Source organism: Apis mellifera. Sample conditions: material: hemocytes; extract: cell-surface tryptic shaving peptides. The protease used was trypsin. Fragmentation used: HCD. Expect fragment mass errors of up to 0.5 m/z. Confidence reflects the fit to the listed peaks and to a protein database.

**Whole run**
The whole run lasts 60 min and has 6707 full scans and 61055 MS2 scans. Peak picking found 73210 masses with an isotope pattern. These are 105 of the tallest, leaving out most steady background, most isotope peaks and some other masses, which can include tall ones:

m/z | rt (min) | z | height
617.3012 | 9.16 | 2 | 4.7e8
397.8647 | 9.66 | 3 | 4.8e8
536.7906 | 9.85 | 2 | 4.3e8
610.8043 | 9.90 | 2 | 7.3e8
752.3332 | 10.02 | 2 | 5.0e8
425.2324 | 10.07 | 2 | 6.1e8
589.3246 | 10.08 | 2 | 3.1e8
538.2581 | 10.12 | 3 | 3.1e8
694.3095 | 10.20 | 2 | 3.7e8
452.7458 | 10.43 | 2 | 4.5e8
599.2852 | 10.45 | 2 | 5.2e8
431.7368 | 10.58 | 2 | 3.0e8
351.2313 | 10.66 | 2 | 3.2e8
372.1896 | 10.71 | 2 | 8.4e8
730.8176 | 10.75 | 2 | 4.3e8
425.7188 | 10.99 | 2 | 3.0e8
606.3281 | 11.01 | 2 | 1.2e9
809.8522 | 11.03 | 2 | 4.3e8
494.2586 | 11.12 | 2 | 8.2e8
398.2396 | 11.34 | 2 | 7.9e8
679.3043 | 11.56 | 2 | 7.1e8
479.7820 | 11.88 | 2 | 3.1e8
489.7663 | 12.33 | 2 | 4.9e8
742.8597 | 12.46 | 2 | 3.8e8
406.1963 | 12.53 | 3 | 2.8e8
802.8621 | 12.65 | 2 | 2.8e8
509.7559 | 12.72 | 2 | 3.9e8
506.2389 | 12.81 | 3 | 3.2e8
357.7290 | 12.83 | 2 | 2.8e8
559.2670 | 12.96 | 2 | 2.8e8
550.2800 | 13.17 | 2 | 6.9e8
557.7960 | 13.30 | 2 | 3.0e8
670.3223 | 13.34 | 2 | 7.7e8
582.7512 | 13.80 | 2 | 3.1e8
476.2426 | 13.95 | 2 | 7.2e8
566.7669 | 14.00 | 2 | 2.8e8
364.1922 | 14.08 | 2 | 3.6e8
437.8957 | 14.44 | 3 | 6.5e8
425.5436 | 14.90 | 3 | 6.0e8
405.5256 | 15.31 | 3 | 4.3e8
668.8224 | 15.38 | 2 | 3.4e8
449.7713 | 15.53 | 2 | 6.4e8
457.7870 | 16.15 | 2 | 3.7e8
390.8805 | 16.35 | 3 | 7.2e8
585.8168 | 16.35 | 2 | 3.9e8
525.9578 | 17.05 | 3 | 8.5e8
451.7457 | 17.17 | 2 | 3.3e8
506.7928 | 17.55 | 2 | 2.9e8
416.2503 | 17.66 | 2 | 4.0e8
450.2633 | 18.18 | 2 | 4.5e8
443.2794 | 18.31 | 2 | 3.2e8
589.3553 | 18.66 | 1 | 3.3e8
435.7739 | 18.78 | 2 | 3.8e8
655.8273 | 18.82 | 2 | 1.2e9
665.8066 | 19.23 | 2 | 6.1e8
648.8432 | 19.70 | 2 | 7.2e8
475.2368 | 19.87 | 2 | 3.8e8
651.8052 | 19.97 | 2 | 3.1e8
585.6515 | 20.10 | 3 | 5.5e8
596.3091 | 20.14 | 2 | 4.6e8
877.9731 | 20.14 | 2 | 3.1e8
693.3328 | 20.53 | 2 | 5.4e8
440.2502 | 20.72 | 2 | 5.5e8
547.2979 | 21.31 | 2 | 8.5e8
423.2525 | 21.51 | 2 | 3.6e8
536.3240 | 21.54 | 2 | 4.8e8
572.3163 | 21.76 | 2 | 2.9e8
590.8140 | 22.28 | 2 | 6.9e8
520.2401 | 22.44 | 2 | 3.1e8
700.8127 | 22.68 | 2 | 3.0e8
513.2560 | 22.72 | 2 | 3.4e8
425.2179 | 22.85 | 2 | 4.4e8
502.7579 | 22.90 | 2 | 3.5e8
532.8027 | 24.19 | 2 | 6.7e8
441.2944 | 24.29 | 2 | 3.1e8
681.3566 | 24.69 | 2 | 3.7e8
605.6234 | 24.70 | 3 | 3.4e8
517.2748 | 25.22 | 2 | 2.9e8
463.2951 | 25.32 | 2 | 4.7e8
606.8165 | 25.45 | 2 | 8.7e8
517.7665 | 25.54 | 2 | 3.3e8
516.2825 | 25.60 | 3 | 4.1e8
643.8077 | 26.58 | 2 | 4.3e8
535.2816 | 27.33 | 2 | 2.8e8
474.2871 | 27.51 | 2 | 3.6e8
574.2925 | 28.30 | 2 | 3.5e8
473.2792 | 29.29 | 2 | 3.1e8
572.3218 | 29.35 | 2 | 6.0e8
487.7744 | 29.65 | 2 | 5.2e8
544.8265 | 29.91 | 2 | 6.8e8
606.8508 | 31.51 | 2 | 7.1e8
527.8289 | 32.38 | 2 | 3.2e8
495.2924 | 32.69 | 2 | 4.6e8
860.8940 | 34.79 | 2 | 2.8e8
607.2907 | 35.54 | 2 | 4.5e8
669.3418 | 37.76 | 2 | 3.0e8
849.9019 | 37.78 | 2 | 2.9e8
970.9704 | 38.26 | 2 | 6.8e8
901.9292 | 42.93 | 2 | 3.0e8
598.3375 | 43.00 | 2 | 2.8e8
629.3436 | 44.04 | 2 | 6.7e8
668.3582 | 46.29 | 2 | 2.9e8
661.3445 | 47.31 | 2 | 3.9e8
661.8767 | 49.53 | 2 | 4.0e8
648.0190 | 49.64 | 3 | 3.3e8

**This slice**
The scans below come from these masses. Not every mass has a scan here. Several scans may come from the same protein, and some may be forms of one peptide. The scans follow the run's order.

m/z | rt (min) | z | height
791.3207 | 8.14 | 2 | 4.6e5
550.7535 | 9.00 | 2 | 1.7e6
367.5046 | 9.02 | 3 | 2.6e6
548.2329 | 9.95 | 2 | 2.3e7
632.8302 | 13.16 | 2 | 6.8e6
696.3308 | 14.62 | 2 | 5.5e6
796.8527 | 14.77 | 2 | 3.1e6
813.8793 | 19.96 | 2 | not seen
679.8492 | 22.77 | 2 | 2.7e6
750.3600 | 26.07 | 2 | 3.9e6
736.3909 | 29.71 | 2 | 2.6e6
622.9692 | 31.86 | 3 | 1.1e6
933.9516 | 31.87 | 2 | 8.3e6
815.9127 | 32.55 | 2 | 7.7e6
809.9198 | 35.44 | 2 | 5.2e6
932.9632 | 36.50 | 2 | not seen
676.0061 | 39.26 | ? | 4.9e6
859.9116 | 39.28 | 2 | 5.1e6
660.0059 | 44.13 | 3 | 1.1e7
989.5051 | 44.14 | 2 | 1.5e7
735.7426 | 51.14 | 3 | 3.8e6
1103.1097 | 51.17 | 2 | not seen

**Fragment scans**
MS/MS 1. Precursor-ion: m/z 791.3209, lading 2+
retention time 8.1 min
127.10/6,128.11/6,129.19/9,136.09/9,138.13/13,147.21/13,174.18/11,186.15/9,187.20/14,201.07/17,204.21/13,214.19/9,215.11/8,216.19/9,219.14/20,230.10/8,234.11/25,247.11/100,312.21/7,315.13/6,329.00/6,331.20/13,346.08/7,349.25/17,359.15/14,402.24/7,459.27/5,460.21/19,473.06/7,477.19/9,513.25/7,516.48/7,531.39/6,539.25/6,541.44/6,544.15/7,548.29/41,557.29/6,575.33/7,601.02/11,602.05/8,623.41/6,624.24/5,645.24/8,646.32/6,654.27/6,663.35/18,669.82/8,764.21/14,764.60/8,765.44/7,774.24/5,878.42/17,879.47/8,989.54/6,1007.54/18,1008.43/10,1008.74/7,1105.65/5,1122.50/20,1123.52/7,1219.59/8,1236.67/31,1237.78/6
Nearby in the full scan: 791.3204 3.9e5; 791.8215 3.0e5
Peptide candidates:
1. MDVNDENTDAQDSK (prob. 99%)
From: Serrate RNA effector molecule homolog (LOC413091, A0A7M7R9C2)
Matched peaks: 129.19 y1-H2O+; 147.21 y1+; 216.19 y2-H2O+; 219.14 a2+; 230.10 b2-NH3+; 234.11 y2+; 247.11 b2+; 331.20 y3-H2O+; 346.08 b3+; 349.25 y3+; 459.27 y4-H2O+; 460.21 b4+; 477.19 y4+; 531.39 y5-NH3+; 548.29 y5+; 557.29 b5-H2O+; 575.33 b5+; 645.24 y6-H2O+; 663.35 y6+; 878.42 y8+; 879.47 y8+ M+1; 989.54 y9-H2O+; 1007.54 y9+; 1008.43 y9+ M+1; 1122.50 y10+; 1123.52 y10+ M+1; 1219.59 y11-NH3+; 1236.67 y11+; 1237.78 y11+ M+1

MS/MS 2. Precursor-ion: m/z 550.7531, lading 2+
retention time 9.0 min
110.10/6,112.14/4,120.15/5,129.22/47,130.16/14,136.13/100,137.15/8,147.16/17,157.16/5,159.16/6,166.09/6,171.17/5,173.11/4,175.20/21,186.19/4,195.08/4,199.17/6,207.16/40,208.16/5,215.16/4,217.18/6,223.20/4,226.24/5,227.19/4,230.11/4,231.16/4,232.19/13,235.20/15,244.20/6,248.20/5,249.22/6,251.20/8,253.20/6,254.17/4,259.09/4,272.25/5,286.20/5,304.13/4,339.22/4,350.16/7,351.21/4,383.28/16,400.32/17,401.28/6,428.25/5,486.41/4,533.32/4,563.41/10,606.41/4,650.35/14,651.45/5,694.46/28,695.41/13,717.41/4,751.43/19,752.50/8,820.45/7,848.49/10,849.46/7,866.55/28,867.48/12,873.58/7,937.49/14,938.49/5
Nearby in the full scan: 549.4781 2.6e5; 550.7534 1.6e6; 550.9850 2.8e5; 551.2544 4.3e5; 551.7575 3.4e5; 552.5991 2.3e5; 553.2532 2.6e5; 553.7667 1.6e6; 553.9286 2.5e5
Peptide candidates:
1. YADTSYPQR (prob. 99%)
From: Heterogeneous nuclear ribonucleoprotein 27C isoform X3 (LOC409961, A0A7M7GRW1)
Matched peaks: 157.16 y1-H2O+; 175.20 y1+; 207.16 a2+; 217.18 b2-H2O+; 235.20 b2+; 286.20 y2-NH3+; 350.16 b3+; 383.28 y3-NH3+; 400.32 y3+; 401.28 y3+ M+1; 563.41 y4+; 650.35 y5+; 651.45 y5+ M+1; 751.43 y6+; 752.50 y6+ M+1; 848.49 y7-H2O+; 866.55 y7+; 867.48 y7+ M+1; 937.49 y8+; 938.49 y8+ M+1

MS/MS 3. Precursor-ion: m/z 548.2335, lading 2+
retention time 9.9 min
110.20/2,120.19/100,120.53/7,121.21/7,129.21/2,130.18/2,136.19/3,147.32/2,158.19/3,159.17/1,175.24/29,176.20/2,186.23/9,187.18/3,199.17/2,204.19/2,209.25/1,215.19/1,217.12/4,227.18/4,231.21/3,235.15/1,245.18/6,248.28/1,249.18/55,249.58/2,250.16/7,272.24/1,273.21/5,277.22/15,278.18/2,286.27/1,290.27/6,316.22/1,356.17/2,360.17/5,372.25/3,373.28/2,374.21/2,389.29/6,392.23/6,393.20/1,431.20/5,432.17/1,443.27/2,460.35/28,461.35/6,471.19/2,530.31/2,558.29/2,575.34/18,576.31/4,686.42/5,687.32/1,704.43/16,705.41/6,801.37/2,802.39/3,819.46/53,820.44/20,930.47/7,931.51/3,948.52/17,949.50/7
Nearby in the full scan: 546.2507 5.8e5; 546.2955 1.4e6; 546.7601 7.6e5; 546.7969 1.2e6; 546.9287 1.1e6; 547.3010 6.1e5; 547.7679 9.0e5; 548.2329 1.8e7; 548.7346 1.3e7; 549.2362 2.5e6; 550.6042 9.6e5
Peptide candidates:
1. FEDEDAVDR (prob. 99%)
From: Heterogeneous nuclear ribonucleoprotein 27C isoform X3 (LOC409961, A0A7M7GRW1)
Matched peaks: 158.19 y1-NH3+; 175.24 y1+; 249.18 a2+; 273.21 y2-NH3+; 277.22 b2+; 290.27 y2+; 372.25 y3-NH3+; 389.29 y3+; 392.23 b3+; 393.20 b3+ M+1; 460.35 y4+; 461.35 y4+ M+1; 575.34 y5+; 576.31 y5+ M+1; 686.42 y6-H2O+; 704.43 y6+; 705.41 y6+ M+1; 801.37 y7-H2O+; 802.39 y7-NH3+; 819.46 y7+; 820.44 y7+ M+1; 930.47 y8-H2O+; 948.52 y8+; 949.50 y8+ M+1

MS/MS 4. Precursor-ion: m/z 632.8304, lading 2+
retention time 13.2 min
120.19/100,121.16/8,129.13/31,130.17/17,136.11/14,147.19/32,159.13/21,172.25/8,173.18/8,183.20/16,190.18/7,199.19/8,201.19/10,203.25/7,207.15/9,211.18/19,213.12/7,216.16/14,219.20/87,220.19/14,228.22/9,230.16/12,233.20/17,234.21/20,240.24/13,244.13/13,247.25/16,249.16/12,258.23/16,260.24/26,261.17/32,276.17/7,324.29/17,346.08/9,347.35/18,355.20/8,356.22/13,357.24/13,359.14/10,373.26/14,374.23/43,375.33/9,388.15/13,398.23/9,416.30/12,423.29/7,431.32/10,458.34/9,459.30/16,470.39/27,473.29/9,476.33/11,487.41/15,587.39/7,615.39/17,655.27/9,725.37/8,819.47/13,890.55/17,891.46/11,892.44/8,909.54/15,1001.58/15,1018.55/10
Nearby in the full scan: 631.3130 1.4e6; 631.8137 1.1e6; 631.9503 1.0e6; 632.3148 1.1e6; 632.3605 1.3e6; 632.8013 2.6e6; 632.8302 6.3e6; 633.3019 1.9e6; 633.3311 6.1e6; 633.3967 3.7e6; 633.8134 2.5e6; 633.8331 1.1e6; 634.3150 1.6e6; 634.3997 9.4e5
Peptide candidates:
1. FVQANTQELSK (prob. 99%)
From: Serrate RNA effector molecule homolog (LOC413091, A0A7M7R9C2)
Matched peaks: 129.13 y1-H2O+; 147.19 y1+; 216.16 y2-H2O+; 219.20 a2+; 234.21 y2+; 247.25 b2+; 347.35 y3+ or a3+; 357.24 b3-H2O+; 458.34 y4-H2O+; 459.30 y4-NH3+; 476.33 y4+; 587.39 y5-NH3+; 819.47 y7+; 890.55 y8+; 891.46 y8+ M+1; 1001.58 y9-NH3+; 1018.55 y9+

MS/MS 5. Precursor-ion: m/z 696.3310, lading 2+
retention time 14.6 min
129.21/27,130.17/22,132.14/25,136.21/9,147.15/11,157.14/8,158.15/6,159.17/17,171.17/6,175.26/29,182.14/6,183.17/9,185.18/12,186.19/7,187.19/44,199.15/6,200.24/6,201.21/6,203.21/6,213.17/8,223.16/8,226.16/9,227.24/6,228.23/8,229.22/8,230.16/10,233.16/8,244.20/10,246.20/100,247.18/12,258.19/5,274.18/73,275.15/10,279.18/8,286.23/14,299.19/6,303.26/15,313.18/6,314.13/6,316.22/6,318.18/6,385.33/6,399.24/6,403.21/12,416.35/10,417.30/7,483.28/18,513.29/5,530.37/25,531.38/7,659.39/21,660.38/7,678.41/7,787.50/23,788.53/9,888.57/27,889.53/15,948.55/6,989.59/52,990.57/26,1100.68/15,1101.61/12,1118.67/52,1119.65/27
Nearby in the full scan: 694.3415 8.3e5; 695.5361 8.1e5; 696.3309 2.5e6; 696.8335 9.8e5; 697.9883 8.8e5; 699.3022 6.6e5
Peptide candidates:
1. SWETTQENLQR (prob. 99%)
From: Heterogeneous nuclear ribonucleoprotein 27C isoform X3 (LOC409961, A0A7M7GRW1)
Matched peaks: 157.14 y1-H2O+; 159.17 imm W; 175.26 y1+; 246.20 a2+; 274.18 b2+; 286.23 y2-NH3+; 303.26 y2+; 399.24 y3-NH3+; 403.21 b3+; 416.35 y3+; 513.29 y4-NH3+; 530.37 y4+; 531.38 y4+ M+1; 659.39 y5+; 660.38 y5+ M+1; 787.50 y6+; 788.53 y6+ M+1; 888.57 y7+; 889.53 y7+ M+1; 948.55 a8+; 989.59 y8+; 990.57 y8+ M+1; 1100.68 y9-H2O+; 1118.67 y9+; 1119.65 y9+ M+1

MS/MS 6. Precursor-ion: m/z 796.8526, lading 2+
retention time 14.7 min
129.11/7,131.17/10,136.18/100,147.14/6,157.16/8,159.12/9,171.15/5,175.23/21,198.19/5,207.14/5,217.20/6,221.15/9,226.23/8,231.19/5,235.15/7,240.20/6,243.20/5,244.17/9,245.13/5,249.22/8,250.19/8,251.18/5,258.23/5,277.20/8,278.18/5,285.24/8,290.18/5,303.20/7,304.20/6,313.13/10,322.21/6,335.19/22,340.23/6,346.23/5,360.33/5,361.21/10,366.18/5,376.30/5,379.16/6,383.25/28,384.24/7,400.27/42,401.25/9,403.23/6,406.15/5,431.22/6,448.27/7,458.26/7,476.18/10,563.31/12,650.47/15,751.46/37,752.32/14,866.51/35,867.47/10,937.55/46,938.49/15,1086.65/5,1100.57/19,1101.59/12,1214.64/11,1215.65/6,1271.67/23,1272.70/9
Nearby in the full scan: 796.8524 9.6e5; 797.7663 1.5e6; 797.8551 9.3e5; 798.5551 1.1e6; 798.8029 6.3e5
Relative to scan 2, this peptide measures about 492.20 Da heavier. The peaks in common include scan 2's y1+, y3+, y4+, y5+, y6+, y7+ and y8+.
Peptide candidates:
1. SAYGNYADTSYPQR (prob. 99%)
From: Heterogeneous nuclear ribonucleoprotein 27C isoform X3 (LOC409961, A0A7M7GRW1)
Matched peaks: 131.17 a2+; 136.18 imm Y; 157.16 y1-H2O+; 159.12 b2+; 175.23 y1+; 285.24 y2-H2O+; 303.20 y2+; 322.21 b3+; 361.21 b4-H2O+; 379.16 b4+; 383.25 y3-NH3+; 384.24 y3-NH3+ M+1; 400.27 y3+; 401.25 y3+ M+1; 476.18 b5-NH3+; 563.31 y4+; 650.47 y5+; 751.46 y6+; 752.32 y6+ M+1; 866.51 y7+; 867.47 y7+ M+1; 937.55 y8+; 938.49 y8+ M+1; 1100.57 y9+; 1101.59 y9+ M+1; 1214.64 y10+; 1215.65 y10+ M+1; 1271.67 y11+; 1272.70 y11+ M+1

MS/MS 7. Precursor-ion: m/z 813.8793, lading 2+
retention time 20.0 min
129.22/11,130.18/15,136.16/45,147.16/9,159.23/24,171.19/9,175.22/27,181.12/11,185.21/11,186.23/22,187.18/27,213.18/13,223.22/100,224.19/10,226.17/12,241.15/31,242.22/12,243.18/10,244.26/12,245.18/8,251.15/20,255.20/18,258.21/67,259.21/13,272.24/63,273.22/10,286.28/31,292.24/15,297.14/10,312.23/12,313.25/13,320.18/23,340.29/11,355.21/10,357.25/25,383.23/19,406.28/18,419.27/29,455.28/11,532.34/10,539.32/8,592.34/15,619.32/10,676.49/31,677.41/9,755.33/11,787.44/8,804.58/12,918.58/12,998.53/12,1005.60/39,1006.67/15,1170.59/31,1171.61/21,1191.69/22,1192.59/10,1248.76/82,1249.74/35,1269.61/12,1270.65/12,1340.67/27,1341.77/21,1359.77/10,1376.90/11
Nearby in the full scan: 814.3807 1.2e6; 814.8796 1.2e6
Peptide candidates:
1. SYQGGESNQGSLFPR (prob. 99%)
From: Heterogeneous nuclear ribonucleoprotein 27C isoform X3 (LOC409961, A0A7M7GRW1)
Matched peaks: 136.16 imm Y; 175.22 y1+; 223.22 a2+; 251.15 b2+; 255.20 y2-NH3+; 272.24 y2+; 419.27 b4-NH3+ or y3+; 532.34 y4+; 619.32 y5+; 676.49 y6+; 677.41 y6+ M+1; 804.58 y7+; 918.58 y8+; 1005.60 y9+; 1006.67 y9+ M+1; 1191.69 y11+; 1192.59 y11+ M+1; 1248.76 y12+; 1249.74 y12+ M+1

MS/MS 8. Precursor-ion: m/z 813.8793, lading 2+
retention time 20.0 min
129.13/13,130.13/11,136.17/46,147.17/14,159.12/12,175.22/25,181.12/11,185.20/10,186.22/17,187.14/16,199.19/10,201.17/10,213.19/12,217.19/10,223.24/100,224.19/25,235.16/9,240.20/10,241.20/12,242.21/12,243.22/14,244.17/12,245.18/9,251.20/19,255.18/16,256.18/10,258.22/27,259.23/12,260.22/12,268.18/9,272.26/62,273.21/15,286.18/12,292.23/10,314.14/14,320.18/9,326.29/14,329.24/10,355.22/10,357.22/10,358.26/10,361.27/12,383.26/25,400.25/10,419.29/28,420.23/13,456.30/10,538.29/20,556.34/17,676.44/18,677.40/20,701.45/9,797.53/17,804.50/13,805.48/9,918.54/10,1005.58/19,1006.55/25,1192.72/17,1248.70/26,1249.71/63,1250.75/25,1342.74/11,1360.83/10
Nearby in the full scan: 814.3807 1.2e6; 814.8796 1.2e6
Same precursor as scan 7 and at about the same time. The peaks in common include scan 7's b2+, y1+, y2+, y6+, y7+, y8+, y9+ and y12+.
Peptide candidates:
1. SYQGGESNQGSLFPR (prob. 99%)
From: Heterogeneous nuclear ribonucleoprotein 27C isoform X3 (LOC409961, A0A7M7GRW1)
Matched peaks: 136.17 imm Y; 175.22 y1+; 223.24 a2+; 251.20 b2+; 255.18 y2-NH3+; 272.26 y2+; 361.27 b3-H2O+; 419.29 y3+; 676.44 y6+; 804.50 y7+; 918.54 y8+; 1005.58 y9+; 1248.70 y12+

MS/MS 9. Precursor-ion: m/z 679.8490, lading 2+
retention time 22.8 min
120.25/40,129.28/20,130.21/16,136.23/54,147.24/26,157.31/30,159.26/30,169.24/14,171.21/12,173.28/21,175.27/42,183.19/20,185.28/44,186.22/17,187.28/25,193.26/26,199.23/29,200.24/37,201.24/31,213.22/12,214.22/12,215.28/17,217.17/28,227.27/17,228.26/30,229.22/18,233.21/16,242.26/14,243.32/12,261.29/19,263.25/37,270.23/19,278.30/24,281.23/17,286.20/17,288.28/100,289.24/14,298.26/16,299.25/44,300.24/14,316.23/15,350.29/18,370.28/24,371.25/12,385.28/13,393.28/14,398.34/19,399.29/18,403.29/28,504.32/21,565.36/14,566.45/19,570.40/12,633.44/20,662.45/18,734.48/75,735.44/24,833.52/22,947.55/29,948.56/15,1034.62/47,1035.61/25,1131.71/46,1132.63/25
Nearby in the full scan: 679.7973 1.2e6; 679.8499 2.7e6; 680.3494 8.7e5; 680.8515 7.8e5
Peptide candidates:
1. GGLPSNVTETDLR (prob. 99%)
From: Heterogeneous nuclear ribonucleoprotein 27C isoform X3 (LOC409961, A0A7M7GRW1)
Matched peaks: 175.27 y1+; 200.24 a3+; 228.26 b3+; 270.23 y2-H2O+; 288.28 y2+; 385.28 y3-H2O+; 403.29 y3+; 504.32 y4+; 566.45 y10++; 633.44 y5+; 734.48 y6+; 735.44 y6+ M+1; 833.52 y7+; 947.55 y8+; 948.56 y8+ M+1; 1034.62 y9+; 1035.61 y9+ M+1; 1131.71 y10+; 1132.63 y10+ M+1

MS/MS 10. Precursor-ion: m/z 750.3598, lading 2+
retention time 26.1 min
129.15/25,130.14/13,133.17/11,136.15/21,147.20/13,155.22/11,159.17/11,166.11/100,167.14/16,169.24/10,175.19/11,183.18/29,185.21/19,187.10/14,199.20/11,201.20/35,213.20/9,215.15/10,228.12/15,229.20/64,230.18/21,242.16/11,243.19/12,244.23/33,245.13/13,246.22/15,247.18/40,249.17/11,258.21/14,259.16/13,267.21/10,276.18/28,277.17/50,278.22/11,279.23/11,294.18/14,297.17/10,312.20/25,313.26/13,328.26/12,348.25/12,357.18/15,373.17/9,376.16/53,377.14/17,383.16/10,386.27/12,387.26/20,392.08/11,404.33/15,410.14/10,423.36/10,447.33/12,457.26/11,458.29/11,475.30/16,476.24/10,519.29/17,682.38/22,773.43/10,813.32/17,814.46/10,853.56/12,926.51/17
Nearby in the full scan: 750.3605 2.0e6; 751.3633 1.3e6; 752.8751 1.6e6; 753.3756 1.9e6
Peptide candidates:
1. VM(ox)EVVIMYDQEK (prob. 99%)
From: Heterogeneous nuclear ribonucleoprotein 27C isoform X3 (LOC409961, A0A7M7GRW1)
Matched peaks: 129.15 y1-H2O+; 136.15 imm Y; 147.20 y1+; 229.20 b2-H2O+; 247.18 b2+; 258.21 y2-H2O+; 276.18 y2+; 348.25 a3+; 376.16 b3+; 377.14 b3+ M+1; 386.27 y3-H2O+; 387.26 y3-NH3+; 404.33 y3+; 447.33 a4+; 457.26 b4-H2O+; 475.30 b4+; 519.29 y4+; 682.38 y5+; 813.32 y6+; 814.46 y6+ M+1; 926.51 y7+

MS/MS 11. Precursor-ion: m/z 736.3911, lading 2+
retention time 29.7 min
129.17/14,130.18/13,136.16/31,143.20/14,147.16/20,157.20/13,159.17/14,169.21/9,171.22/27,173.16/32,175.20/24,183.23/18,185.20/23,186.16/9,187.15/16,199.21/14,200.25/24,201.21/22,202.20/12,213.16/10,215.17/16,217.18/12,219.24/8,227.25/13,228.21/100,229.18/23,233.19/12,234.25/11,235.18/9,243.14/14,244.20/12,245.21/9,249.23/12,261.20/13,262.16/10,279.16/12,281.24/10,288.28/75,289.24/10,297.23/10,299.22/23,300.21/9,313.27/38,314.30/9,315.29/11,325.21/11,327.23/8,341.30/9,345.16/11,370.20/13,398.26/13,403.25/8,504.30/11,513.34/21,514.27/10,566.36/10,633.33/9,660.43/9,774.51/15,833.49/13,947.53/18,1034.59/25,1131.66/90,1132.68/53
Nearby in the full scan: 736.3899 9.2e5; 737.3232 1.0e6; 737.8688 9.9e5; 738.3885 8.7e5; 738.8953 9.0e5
Relative to scan 9, this peptide measures about 113.08 Da heavier. Recurring here: scan 9's y3+, y4+, y5+, y7+, y8+, y9+, y10+ and y10++. Moved by the same mass: that scan's b3+ to 341.30 (b4+ here).
Peptide candidates:
1. LGGLPSNVTETDLR (prob. 99%)
From: Heterogeneous nuclear ribonucleoprotein 27C isoform X3 (LOC409961, A0A7M7GRW1)
Matched peaks: 143.20 a2+; 157.20 y1-H2O+; 171.22 b2+; 175.20 y1+; 200.25 a3+; 228.21 b3+; 288.28 y2+; 313.27 a4+; 341.30 b4+; 403.25 y3+; 504.30 y4+; 566.36 y10++; 633.33 y5+; 833.49 y7+; 947.53 y8+; 1034.59 y9+; 1131.66 y10+; 1132.68 y10+ M+1

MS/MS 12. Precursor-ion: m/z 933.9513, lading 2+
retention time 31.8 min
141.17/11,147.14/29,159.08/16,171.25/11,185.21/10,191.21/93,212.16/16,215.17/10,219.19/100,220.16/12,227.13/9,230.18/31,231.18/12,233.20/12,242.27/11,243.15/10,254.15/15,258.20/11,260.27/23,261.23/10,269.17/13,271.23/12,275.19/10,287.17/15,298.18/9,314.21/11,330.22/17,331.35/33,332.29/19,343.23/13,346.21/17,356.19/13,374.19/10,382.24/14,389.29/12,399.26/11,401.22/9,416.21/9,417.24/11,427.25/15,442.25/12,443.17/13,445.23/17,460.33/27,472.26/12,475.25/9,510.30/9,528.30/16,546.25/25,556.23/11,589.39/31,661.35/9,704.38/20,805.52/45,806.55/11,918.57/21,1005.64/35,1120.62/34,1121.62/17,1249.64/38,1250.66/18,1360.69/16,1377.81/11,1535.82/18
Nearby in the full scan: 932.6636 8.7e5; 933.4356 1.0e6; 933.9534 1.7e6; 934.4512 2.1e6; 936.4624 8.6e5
Peptide candidates:
1. AFLGTQEDSITDEEAIK (prob. 99%)
From: Serrate RNA effector molecule homolog (LOC413091, A0A7M7R9C2)
Matched peaks: 147.14 y1+; 191.21 a2+; 219.19 b2+; 242.27 y2-H2O+; 260.27 y2+; 314.21 b3-H2O+ or y3-NH3+; 331.35 y3+; 332.29 b3+; 389.29 b4+; 442.25 y4-H2O+; 460.33 y4+; 472.26 b5-H2O+; 589.39 y5+; 704.38 y6+; 805.52 y7+; 806.55 y7+ M+1; 918.57 y8+; 1005.64 y9+; 1120.62 y10+; 1121.62 y10+ M+1; 1249.64 y11+; 1250.66 y11+ M+1; 1360.69 y12-NH3+; 1377.81 y12+; 1535.82 y14+

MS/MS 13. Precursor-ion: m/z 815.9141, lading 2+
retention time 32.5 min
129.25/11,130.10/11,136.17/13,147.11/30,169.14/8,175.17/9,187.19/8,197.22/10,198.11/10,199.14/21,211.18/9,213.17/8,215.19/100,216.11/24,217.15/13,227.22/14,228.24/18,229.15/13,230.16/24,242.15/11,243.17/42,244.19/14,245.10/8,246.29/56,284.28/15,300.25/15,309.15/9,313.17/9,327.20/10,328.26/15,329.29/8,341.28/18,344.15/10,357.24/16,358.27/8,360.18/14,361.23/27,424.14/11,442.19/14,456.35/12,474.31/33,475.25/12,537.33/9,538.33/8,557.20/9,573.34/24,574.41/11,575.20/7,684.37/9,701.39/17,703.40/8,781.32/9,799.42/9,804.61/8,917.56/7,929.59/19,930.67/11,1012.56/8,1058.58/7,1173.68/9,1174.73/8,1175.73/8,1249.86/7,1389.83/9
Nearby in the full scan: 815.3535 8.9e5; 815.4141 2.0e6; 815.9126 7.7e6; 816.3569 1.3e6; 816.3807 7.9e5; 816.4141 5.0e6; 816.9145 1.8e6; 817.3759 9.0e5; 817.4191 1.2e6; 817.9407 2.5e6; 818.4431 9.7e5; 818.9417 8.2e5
Peptide candidates:
1. LEGGTDEDLQVLDVK (prob. 99%)
From: Serrate RNA effector molecule homolog (LOC413091, A0A7M7R9C2)
Matched peaks: 147.11 y1+; 215.19 a2+; 228.24 y2-H2O+; 243.17 b2+; 246.29 y2+; 300.25 b3+; 344.15 y3-NH3+; 357.24 b4+; 361.23 y3+; 456.35 y4-H2O+ or y8-H2O++; 474.31 y4+; 475.25 y4+ M+1; 573.34 y5+ or b6+; 684.37 b7-H2O+ or y6-NH3+; 701.39 y6+; 799.42 b8-H2O+; 929.59 y8+; 930.67 y8+ M+1; 1173.68 y10+; 1174.73 y10+ M+1

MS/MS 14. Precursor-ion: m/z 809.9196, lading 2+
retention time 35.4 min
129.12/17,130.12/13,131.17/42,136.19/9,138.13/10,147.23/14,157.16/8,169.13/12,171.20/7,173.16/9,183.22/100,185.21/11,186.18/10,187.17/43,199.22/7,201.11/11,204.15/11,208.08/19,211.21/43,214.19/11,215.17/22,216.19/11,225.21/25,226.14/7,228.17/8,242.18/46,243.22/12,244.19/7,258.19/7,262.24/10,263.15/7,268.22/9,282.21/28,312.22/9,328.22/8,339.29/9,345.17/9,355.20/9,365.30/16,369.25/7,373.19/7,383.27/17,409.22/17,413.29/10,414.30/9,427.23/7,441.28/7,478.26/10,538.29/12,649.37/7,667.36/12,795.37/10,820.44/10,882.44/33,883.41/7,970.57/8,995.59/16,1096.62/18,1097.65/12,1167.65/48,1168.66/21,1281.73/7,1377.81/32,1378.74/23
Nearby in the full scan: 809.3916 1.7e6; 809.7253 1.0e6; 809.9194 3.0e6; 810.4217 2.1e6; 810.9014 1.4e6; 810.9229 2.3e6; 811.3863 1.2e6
Peptide candidates:
1. LQPIATLSQEEFDK (prob. 99%)
From: Serrate RNA effector molecule homolog (LOC413091, A0A7M7R9C2)
Matched peaks: 129.12 y1-H2O+; 147.23 y1+; 214.19 a2+; 225.21 b2-NH3+; 242.18 b2+; 262.24 y2+; 339.29 b3+; 409.22 y3+; 538.29 y4+; 649.37 y5-H2O+; 667.36 y5+; 795.37 y6+; 882.44 y7+; 883.41 y7+ M+1; 995.59 y8+; 1096.62 y9+; 1097.65 y9+ M+1; 1167.65 y10+; 1168.66 y10+ M+1; 1377.81 y12+; 1378.74 y12+ M+1

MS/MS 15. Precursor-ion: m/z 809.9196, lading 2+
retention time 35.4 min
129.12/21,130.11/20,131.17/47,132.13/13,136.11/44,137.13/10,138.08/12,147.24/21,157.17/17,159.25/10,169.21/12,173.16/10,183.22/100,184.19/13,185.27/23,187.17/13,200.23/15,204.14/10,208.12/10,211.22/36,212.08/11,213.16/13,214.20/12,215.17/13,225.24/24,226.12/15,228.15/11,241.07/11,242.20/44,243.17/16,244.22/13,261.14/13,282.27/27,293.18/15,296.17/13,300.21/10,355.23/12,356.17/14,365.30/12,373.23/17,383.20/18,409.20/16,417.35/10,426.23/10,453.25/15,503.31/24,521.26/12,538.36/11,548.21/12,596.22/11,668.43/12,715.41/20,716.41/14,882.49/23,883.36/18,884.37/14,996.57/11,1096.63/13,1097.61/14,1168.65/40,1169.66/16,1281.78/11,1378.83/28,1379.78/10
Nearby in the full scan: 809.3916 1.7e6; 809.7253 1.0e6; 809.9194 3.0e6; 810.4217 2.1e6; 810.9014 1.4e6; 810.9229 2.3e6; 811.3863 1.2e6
The same precursor as scan 14 and at about the same time. The peaks in common include scan 14's b2+, y1+, y3+, y4+, y7+ and y9+.
Peptide candidates:
1. LQPIATLSQEEFDK (prob. 90%)
From: Serrate RNA effector molecule homolog (LOC413091, A0A7M7R9C2)
Matched peaks: 129.12 y1-H2O+; 147.24 y1+; 225.24 b2-NH3+; 242.20 b2+; 409.20 y3+; 521.26 y4-NH3+; 538.36 y4+; 882.49 y7+; 1096.63 y9+

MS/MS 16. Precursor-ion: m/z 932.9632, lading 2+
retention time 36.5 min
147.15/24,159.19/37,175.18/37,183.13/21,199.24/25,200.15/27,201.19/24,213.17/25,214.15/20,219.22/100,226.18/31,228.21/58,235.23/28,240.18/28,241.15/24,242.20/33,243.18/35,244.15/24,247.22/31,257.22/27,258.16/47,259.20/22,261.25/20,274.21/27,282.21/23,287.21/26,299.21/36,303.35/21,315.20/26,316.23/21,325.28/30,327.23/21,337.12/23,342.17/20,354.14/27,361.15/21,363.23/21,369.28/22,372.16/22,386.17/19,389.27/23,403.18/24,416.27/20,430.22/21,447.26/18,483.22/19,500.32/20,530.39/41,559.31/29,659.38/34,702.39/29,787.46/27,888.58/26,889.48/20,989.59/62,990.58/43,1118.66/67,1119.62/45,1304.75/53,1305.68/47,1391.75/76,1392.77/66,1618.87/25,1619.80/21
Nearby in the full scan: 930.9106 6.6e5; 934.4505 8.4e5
Against scan 5, this peptide measures about 473.26 Da heavier. Recurring here: scan 5's y2+, y3+, y4+, y5+, y6+, y7+, y8+ and y9+.
Peptide candidates:
1. FVGGLSWETTQENLQR (prob. 99%)
From: Heterogeneous nuclear ribonucleoprotein 27C isoform X3 (LOC409961, A0A7M7GRW1)
Matched peaks: 159.19 imm W; 175.18 y1+; 219.22 a2+; 247.22 b2+; 287.21 b3-NH3+; 303.35 y2+; 361.15 b4+; 416.27 y3+; 530.39 y4+; 659.38 y5+; 787.46 y6+; 888.58 y7+; 989.59 y8+; 990.58 y8+ M+1; 1118.66 y9+; 1119.62 y9+ M+1; 1304.75 y10+; 1305.68 y10+ M+1; 1391.75 y11+; 1392.77 y11+ M+1; 1618.87 y14+; 1619.80 y14+ M+1

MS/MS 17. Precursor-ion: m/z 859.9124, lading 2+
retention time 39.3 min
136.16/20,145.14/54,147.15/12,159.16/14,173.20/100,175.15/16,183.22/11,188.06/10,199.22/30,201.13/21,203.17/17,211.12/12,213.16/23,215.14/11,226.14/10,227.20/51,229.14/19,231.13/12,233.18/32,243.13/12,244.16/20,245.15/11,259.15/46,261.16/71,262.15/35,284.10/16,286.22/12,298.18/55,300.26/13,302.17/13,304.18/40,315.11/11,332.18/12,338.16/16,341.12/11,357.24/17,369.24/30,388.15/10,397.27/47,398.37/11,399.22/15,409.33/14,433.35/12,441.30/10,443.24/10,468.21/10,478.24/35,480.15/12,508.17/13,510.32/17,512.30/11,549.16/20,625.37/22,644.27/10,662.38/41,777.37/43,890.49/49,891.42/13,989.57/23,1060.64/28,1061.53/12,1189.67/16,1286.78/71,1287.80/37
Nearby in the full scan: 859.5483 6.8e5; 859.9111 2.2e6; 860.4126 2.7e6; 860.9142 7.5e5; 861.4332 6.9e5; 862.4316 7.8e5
Peptide candidates:
1. TAMEPEAVIDLASEDK (prob. 99%)
From: Serrate RNA effector molecule homolog (LOC413091, A0A7M7R9C2)
Matched peaks: 145.14 a2+; 147.15 y1+; 173.20 b2+; 244.16 y2-H2O+; 286.22 b3-H2O+; 304.18 b3+; 433.35 b4+; 478.24 y4+; 512.30 b5-H2O+; 549.16 y5+; 644.27 y6-H2O+ or y12++; 662.38 y6+; 777.37 y7+; 890.49 y8+; 891.42 y8+ M+1; 989.57 y9+; 1060.64 y10+; 1061.53 y10+ M+1; 1189.67 y11+; 1286.78 y12+; 1287.80 y12+ M+1

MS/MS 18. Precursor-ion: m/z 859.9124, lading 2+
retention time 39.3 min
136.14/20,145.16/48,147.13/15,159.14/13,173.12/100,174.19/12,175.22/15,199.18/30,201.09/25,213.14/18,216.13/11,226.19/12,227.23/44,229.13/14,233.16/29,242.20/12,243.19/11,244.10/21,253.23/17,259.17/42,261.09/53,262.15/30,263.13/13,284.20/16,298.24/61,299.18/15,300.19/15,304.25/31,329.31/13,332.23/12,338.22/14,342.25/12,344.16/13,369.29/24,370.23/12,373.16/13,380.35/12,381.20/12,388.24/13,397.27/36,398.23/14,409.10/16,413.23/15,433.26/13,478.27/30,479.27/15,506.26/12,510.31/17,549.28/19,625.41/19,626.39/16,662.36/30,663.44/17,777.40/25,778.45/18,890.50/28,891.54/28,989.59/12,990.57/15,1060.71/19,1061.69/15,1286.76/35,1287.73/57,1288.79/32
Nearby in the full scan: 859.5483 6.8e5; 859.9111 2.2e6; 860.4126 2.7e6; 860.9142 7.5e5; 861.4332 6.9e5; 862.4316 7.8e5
The same precursor as scan 17 and at about the same time. The peaks in common include that scan's y4+, y5+, y6+, y7+, y8+, y9+, y10+ and y12+.
Peptide candidates:
1. TAMEPEAVIDLASEDK (prob. 99%)
From: Serrate RNA effector molecule homolog (LOC413091, A0A7M7R9C2)
Matched peaks: 145.16 a2+; 147.13 y1+; 173.12 b2+; 304.25 b3+; 433.26 b4+; 478.27 y4+; 549.28 y5+; 662.36 y6+; 663.44 y6+ M+1; 777.40 y7+; 890.50 y8+; 989.59 y9+; 1060.71 y10+; 1061.69 y10+ M+1; 1286.76 y12+

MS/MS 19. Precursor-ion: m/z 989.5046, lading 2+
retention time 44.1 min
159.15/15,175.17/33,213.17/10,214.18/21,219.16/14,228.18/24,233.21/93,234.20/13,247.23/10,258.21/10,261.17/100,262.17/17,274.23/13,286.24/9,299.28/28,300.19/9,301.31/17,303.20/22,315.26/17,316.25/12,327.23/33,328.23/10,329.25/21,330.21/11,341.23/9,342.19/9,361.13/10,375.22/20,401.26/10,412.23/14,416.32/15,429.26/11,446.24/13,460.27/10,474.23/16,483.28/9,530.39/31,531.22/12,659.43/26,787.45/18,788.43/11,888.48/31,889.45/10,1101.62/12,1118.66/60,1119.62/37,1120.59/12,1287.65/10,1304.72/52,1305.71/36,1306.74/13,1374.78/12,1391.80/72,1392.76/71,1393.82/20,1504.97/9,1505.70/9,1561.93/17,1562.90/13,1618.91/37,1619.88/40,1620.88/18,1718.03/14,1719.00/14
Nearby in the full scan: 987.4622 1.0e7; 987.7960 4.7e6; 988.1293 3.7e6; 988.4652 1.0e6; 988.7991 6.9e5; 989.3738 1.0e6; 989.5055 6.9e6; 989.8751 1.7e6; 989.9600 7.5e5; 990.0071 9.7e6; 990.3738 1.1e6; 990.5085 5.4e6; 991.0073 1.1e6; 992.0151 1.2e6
Compared with scan 16, this peptide measures about 113.08 Da heavier. The peaks in common include that scan's y4+, y5+, y6+, y7+, y9+, y10+, y11+ and y14+. Moved by the same mass: scan 16's b4+ to 474.23 (b5+ here).
Peptide candidates:
1. LFVGGLSWETTQENLQR (prob. 99%)
From: Heterogeneous nuclear ribonucleoprotein 27C isoform X3 (LOC409961, A0A7M7GRW1)
Matched peaks: 159.15 imm W; 175.17 y1+; 233.21 a2+; 261.17 b2+; 286.24 y2-NH3+; 303.20 y2+; 416.32 y3+; 474.23 b5+; 530.39 y4+; 531.22 y4+ M+1; 659.43 y5+; 787.45 y6+; 788.43 y6+ M+1; 888.48 y7+; 889.45 y7+ M+1; 1101.62 y9-NH3+; 1118.66 y9+; 1119.62 y9+ M+1; 1287.65 y10-NH3+; 1304.72 y10+; 1305.71 y10+ M+1; 1374.78 y11-NH3+; 1391.80 y11+; 1392.76 y11+ M+1; 1504.97 y12+; 1561.93 y13+; 1618.91 y14+; 1619.88 y14+ M+1; 1718.03 y15+; 1719.00 y15+ M+1

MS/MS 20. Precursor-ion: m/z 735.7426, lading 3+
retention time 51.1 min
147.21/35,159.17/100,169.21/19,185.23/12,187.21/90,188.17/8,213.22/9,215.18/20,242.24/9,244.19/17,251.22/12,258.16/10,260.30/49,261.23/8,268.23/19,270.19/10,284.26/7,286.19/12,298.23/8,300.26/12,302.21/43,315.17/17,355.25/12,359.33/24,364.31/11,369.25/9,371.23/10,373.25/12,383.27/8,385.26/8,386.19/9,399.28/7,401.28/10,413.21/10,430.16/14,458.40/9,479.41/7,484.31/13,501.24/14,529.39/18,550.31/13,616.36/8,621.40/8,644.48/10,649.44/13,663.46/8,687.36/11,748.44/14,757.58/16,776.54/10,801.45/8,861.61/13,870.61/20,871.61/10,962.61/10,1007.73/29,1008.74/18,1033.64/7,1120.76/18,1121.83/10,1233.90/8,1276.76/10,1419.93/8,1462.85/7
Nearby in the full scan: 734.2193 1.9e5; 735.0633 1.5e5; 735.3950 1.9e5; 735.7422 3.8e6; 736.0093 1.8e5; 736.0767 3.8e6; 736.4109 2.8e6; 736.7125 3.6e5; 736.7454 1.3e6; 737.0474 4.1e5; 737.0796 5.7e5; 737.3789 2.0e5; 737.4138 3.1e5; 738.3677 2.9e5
Peptide candidates:
1. VSVDADQADALLHLLDAVVIK (prob. 99%)
From: Serrate RNA effector molecule homolog (LOC413091, A0A7M7R9C2)
Matched peaks: 147.21 y1+; 159.17 a2+; 169.21 b2-H2O+; 187.21 b2+; 242.24 y2-H2O+; 260.30 y2+; 268.23 b3-H2O+; 286.19 b3+; 359.33 y3+; 373.25 a4+; 383.27 b4-H2O+; 401.28 b4+; 458.40 y4+; 529.39 y5+; 644.48 y6+; 757.58 y7+; 870.61 y8+; 871.61 y8+ M+1; 1007.73 y9+; 1008.74 y9+ M+1; 1120.76 y10+; 1121.83 y10+ M+1; 1233.90 y11+; 1419.93 y13+

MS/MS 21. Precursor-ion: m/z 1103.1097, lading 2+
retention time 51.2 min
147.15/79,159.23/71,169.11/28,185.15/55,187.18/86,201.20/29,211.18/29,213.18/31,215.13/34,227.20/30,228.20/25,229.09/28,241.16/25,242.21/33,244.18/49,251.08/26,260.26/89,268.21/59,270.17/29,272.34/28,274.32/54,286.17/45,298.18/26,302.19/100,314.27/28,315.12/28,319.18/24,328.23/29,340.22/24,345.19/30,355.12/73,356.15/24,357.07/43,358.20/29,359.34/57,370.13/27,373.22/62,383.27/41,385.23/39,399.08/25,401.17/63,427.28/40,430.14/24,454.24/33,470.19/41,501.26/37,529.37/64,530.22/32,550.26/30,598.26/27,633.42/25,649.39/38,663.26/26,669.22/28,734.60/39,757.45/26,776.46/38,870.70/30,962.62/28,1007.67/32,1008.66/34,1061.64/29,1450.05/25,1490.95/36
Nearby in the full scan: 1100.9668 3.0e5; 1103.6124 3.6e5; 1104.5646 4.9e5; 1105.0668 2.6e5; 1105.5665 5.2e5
Same neutral mass as scan 20, at another charge and at about the same time. Recurring here: scan 20's b4+, y1+, y2+, y3+, y5+, y7+, y8+ and y9+.
Peptide candidates:
1. VSVDADQADALLHLLDAVVIK (prob. 99%)
From: Serrate RNA effector molecule homolog (LOC413091, A0A7M7R9C2)
Matched peaks: 147.15 y1+; 159.23 a2+; 169.11 b2-H2O+; 187.18 b2+; 242.21 y2-H2O+; 260.26 y2+; 268.21 b3-H2O+; 286.17 b3+; 359.34 y3+; 373.22 a4+; 383.27 b4-H2O+; 401.17 b4+; 454.24 b5-H2O+; 529.37 y5+; 757.45 y7+; 870.70 y8+; 1007.67 y9+; 1490.95 y14+

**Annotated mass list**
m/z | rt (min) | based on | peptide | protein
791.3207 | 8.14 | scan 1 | MDVNDENTDAQDSK | Serrate RNA effector molecule homolog (A0A7M7R9C2)
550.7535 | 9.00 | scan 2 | YADTSYPQR | Heterogeneous nuclear ribonucleoprotein 27C isoform X3 (A0A7M7GRW1)
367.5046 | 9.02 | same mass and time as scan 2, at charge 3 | YADTSYPQR | Heterogeneous nuclear ribonucleoprotein 27C isoform X3 (A0A7M7GRW1)
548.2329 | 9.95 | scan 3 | FEDEDAVDR | Heterogeneous nuclear ribonucleoprotein 27C isoform X3 (A0A7M7GRW1)
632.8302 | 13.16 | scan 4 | FVQANTQELSK | Serrate RNA effector molecule homolog (A0A7M7R9C2)
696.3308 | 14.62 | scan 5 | SWETTQENLQR | Heterogeneous nuclear ribonucleoprotein 27C isoform X3 (A0A7M7GRW1)
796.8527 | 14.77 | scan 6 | SAYGNYADTSYPQR | Heterogeneous nuclear ribonucleoprotein 27C isoform X3 (A0A7M7GRW1)
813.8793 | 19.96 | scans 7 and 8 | SYQGGESNQGSLFPR | Heterogeneous nuclear ribonucleoprotein 27C isoform X3 (A0A7M7GRW1)
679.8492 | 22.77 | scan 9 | GGLPSNVTETDLR | Heterogeneous nuclear ribonucleoprotein 27C isoform X3 (A0A7M7GRW1)
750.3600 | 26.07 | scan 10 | VM(ox)EVVIMYDQEK | Heterogeneous nuclear ribonucleoprotein 27C isoform X3 (A0A7M7GRW1)
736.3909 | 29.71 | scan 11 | LGGLPSNVTETDLR | Heterogeneous nuclear ribonucleoprotein 27C isoform X3 (A0A7M7GRW1)
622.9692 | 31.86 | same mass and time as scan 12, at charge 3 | AFLGTQEDSITDEEAIK | Serrate RNA effector molecule homolog (A0A7M7R9C2)
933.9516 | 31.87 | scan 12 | AFLGTQEDSITDEEAIK | Serrate RNA effector molecule homolog (A0A7M7R9C2)
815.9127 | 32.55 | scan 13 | LEGGTDEDLQVLDVK | Serrate RNA effector molecule homolog (A0A7M7R9C2)
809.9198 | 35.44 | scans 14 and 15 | LQPIATLSQEEFDK | Serrate RNA effector molecule homolog (A0A7M7R9C2)
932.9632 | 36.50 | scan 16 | FVGGLSWETTQENLQR | Heterogeneous nuclear ribonucleoprotein 27C isoform X3 (A0A7M7GRW1)
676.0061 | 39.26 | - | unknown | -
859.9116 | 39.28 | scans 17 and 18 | TAMEPEAVIDLASEDK | Serrate RNA effector molecule homolog (A0A7M7R9C2)
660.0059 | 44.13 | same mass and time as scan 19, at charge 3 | LFVGGLSWETTQENLQR | Heterogeneous nuclear ribonucleoprotein 27C isoform X3 (A0A7M7GRW1)
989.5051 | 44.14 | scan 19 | LFVGGLSWETTQENLQR | Heterogeneous nuclear ribonucleoprotein 27C isoform X3 (A0A7M7GRW1)
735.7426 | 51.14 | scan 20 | VSVDADQADALLHLLDAVVIK | Serrate RNA effector molecule homolog (A0A7M7R9C2)
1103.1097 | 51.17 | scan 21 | VSVDADQADALLHLLDAVVIK | Serrate RNA effector molecule homolog (A0A7M7R9C2)

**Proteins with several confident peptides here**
- Scans 1, 4, 12, 13, 14, 15, 17, 18, 20 and 21: 7 peptides of Serrate RNA effector molecule homolog (LOC413091, A0A7M7R9C2). These scans cover residues 157-173, 239-274, 411-424, 443-458, 741-754 and 767-777 of its 920 residues.
- Scans 2, 3, 5, 6, 7, 8, 9, 10, 11, 16 and 19: 10 peptides of Heterogeneous nuclear ribonucleoprotein 27C isoform X3 (LOC409961, A0A7M7GRW1). These scans cover residues 15-31, 107-120, 129-140, 151-159 and 399-427 of its 442 residues.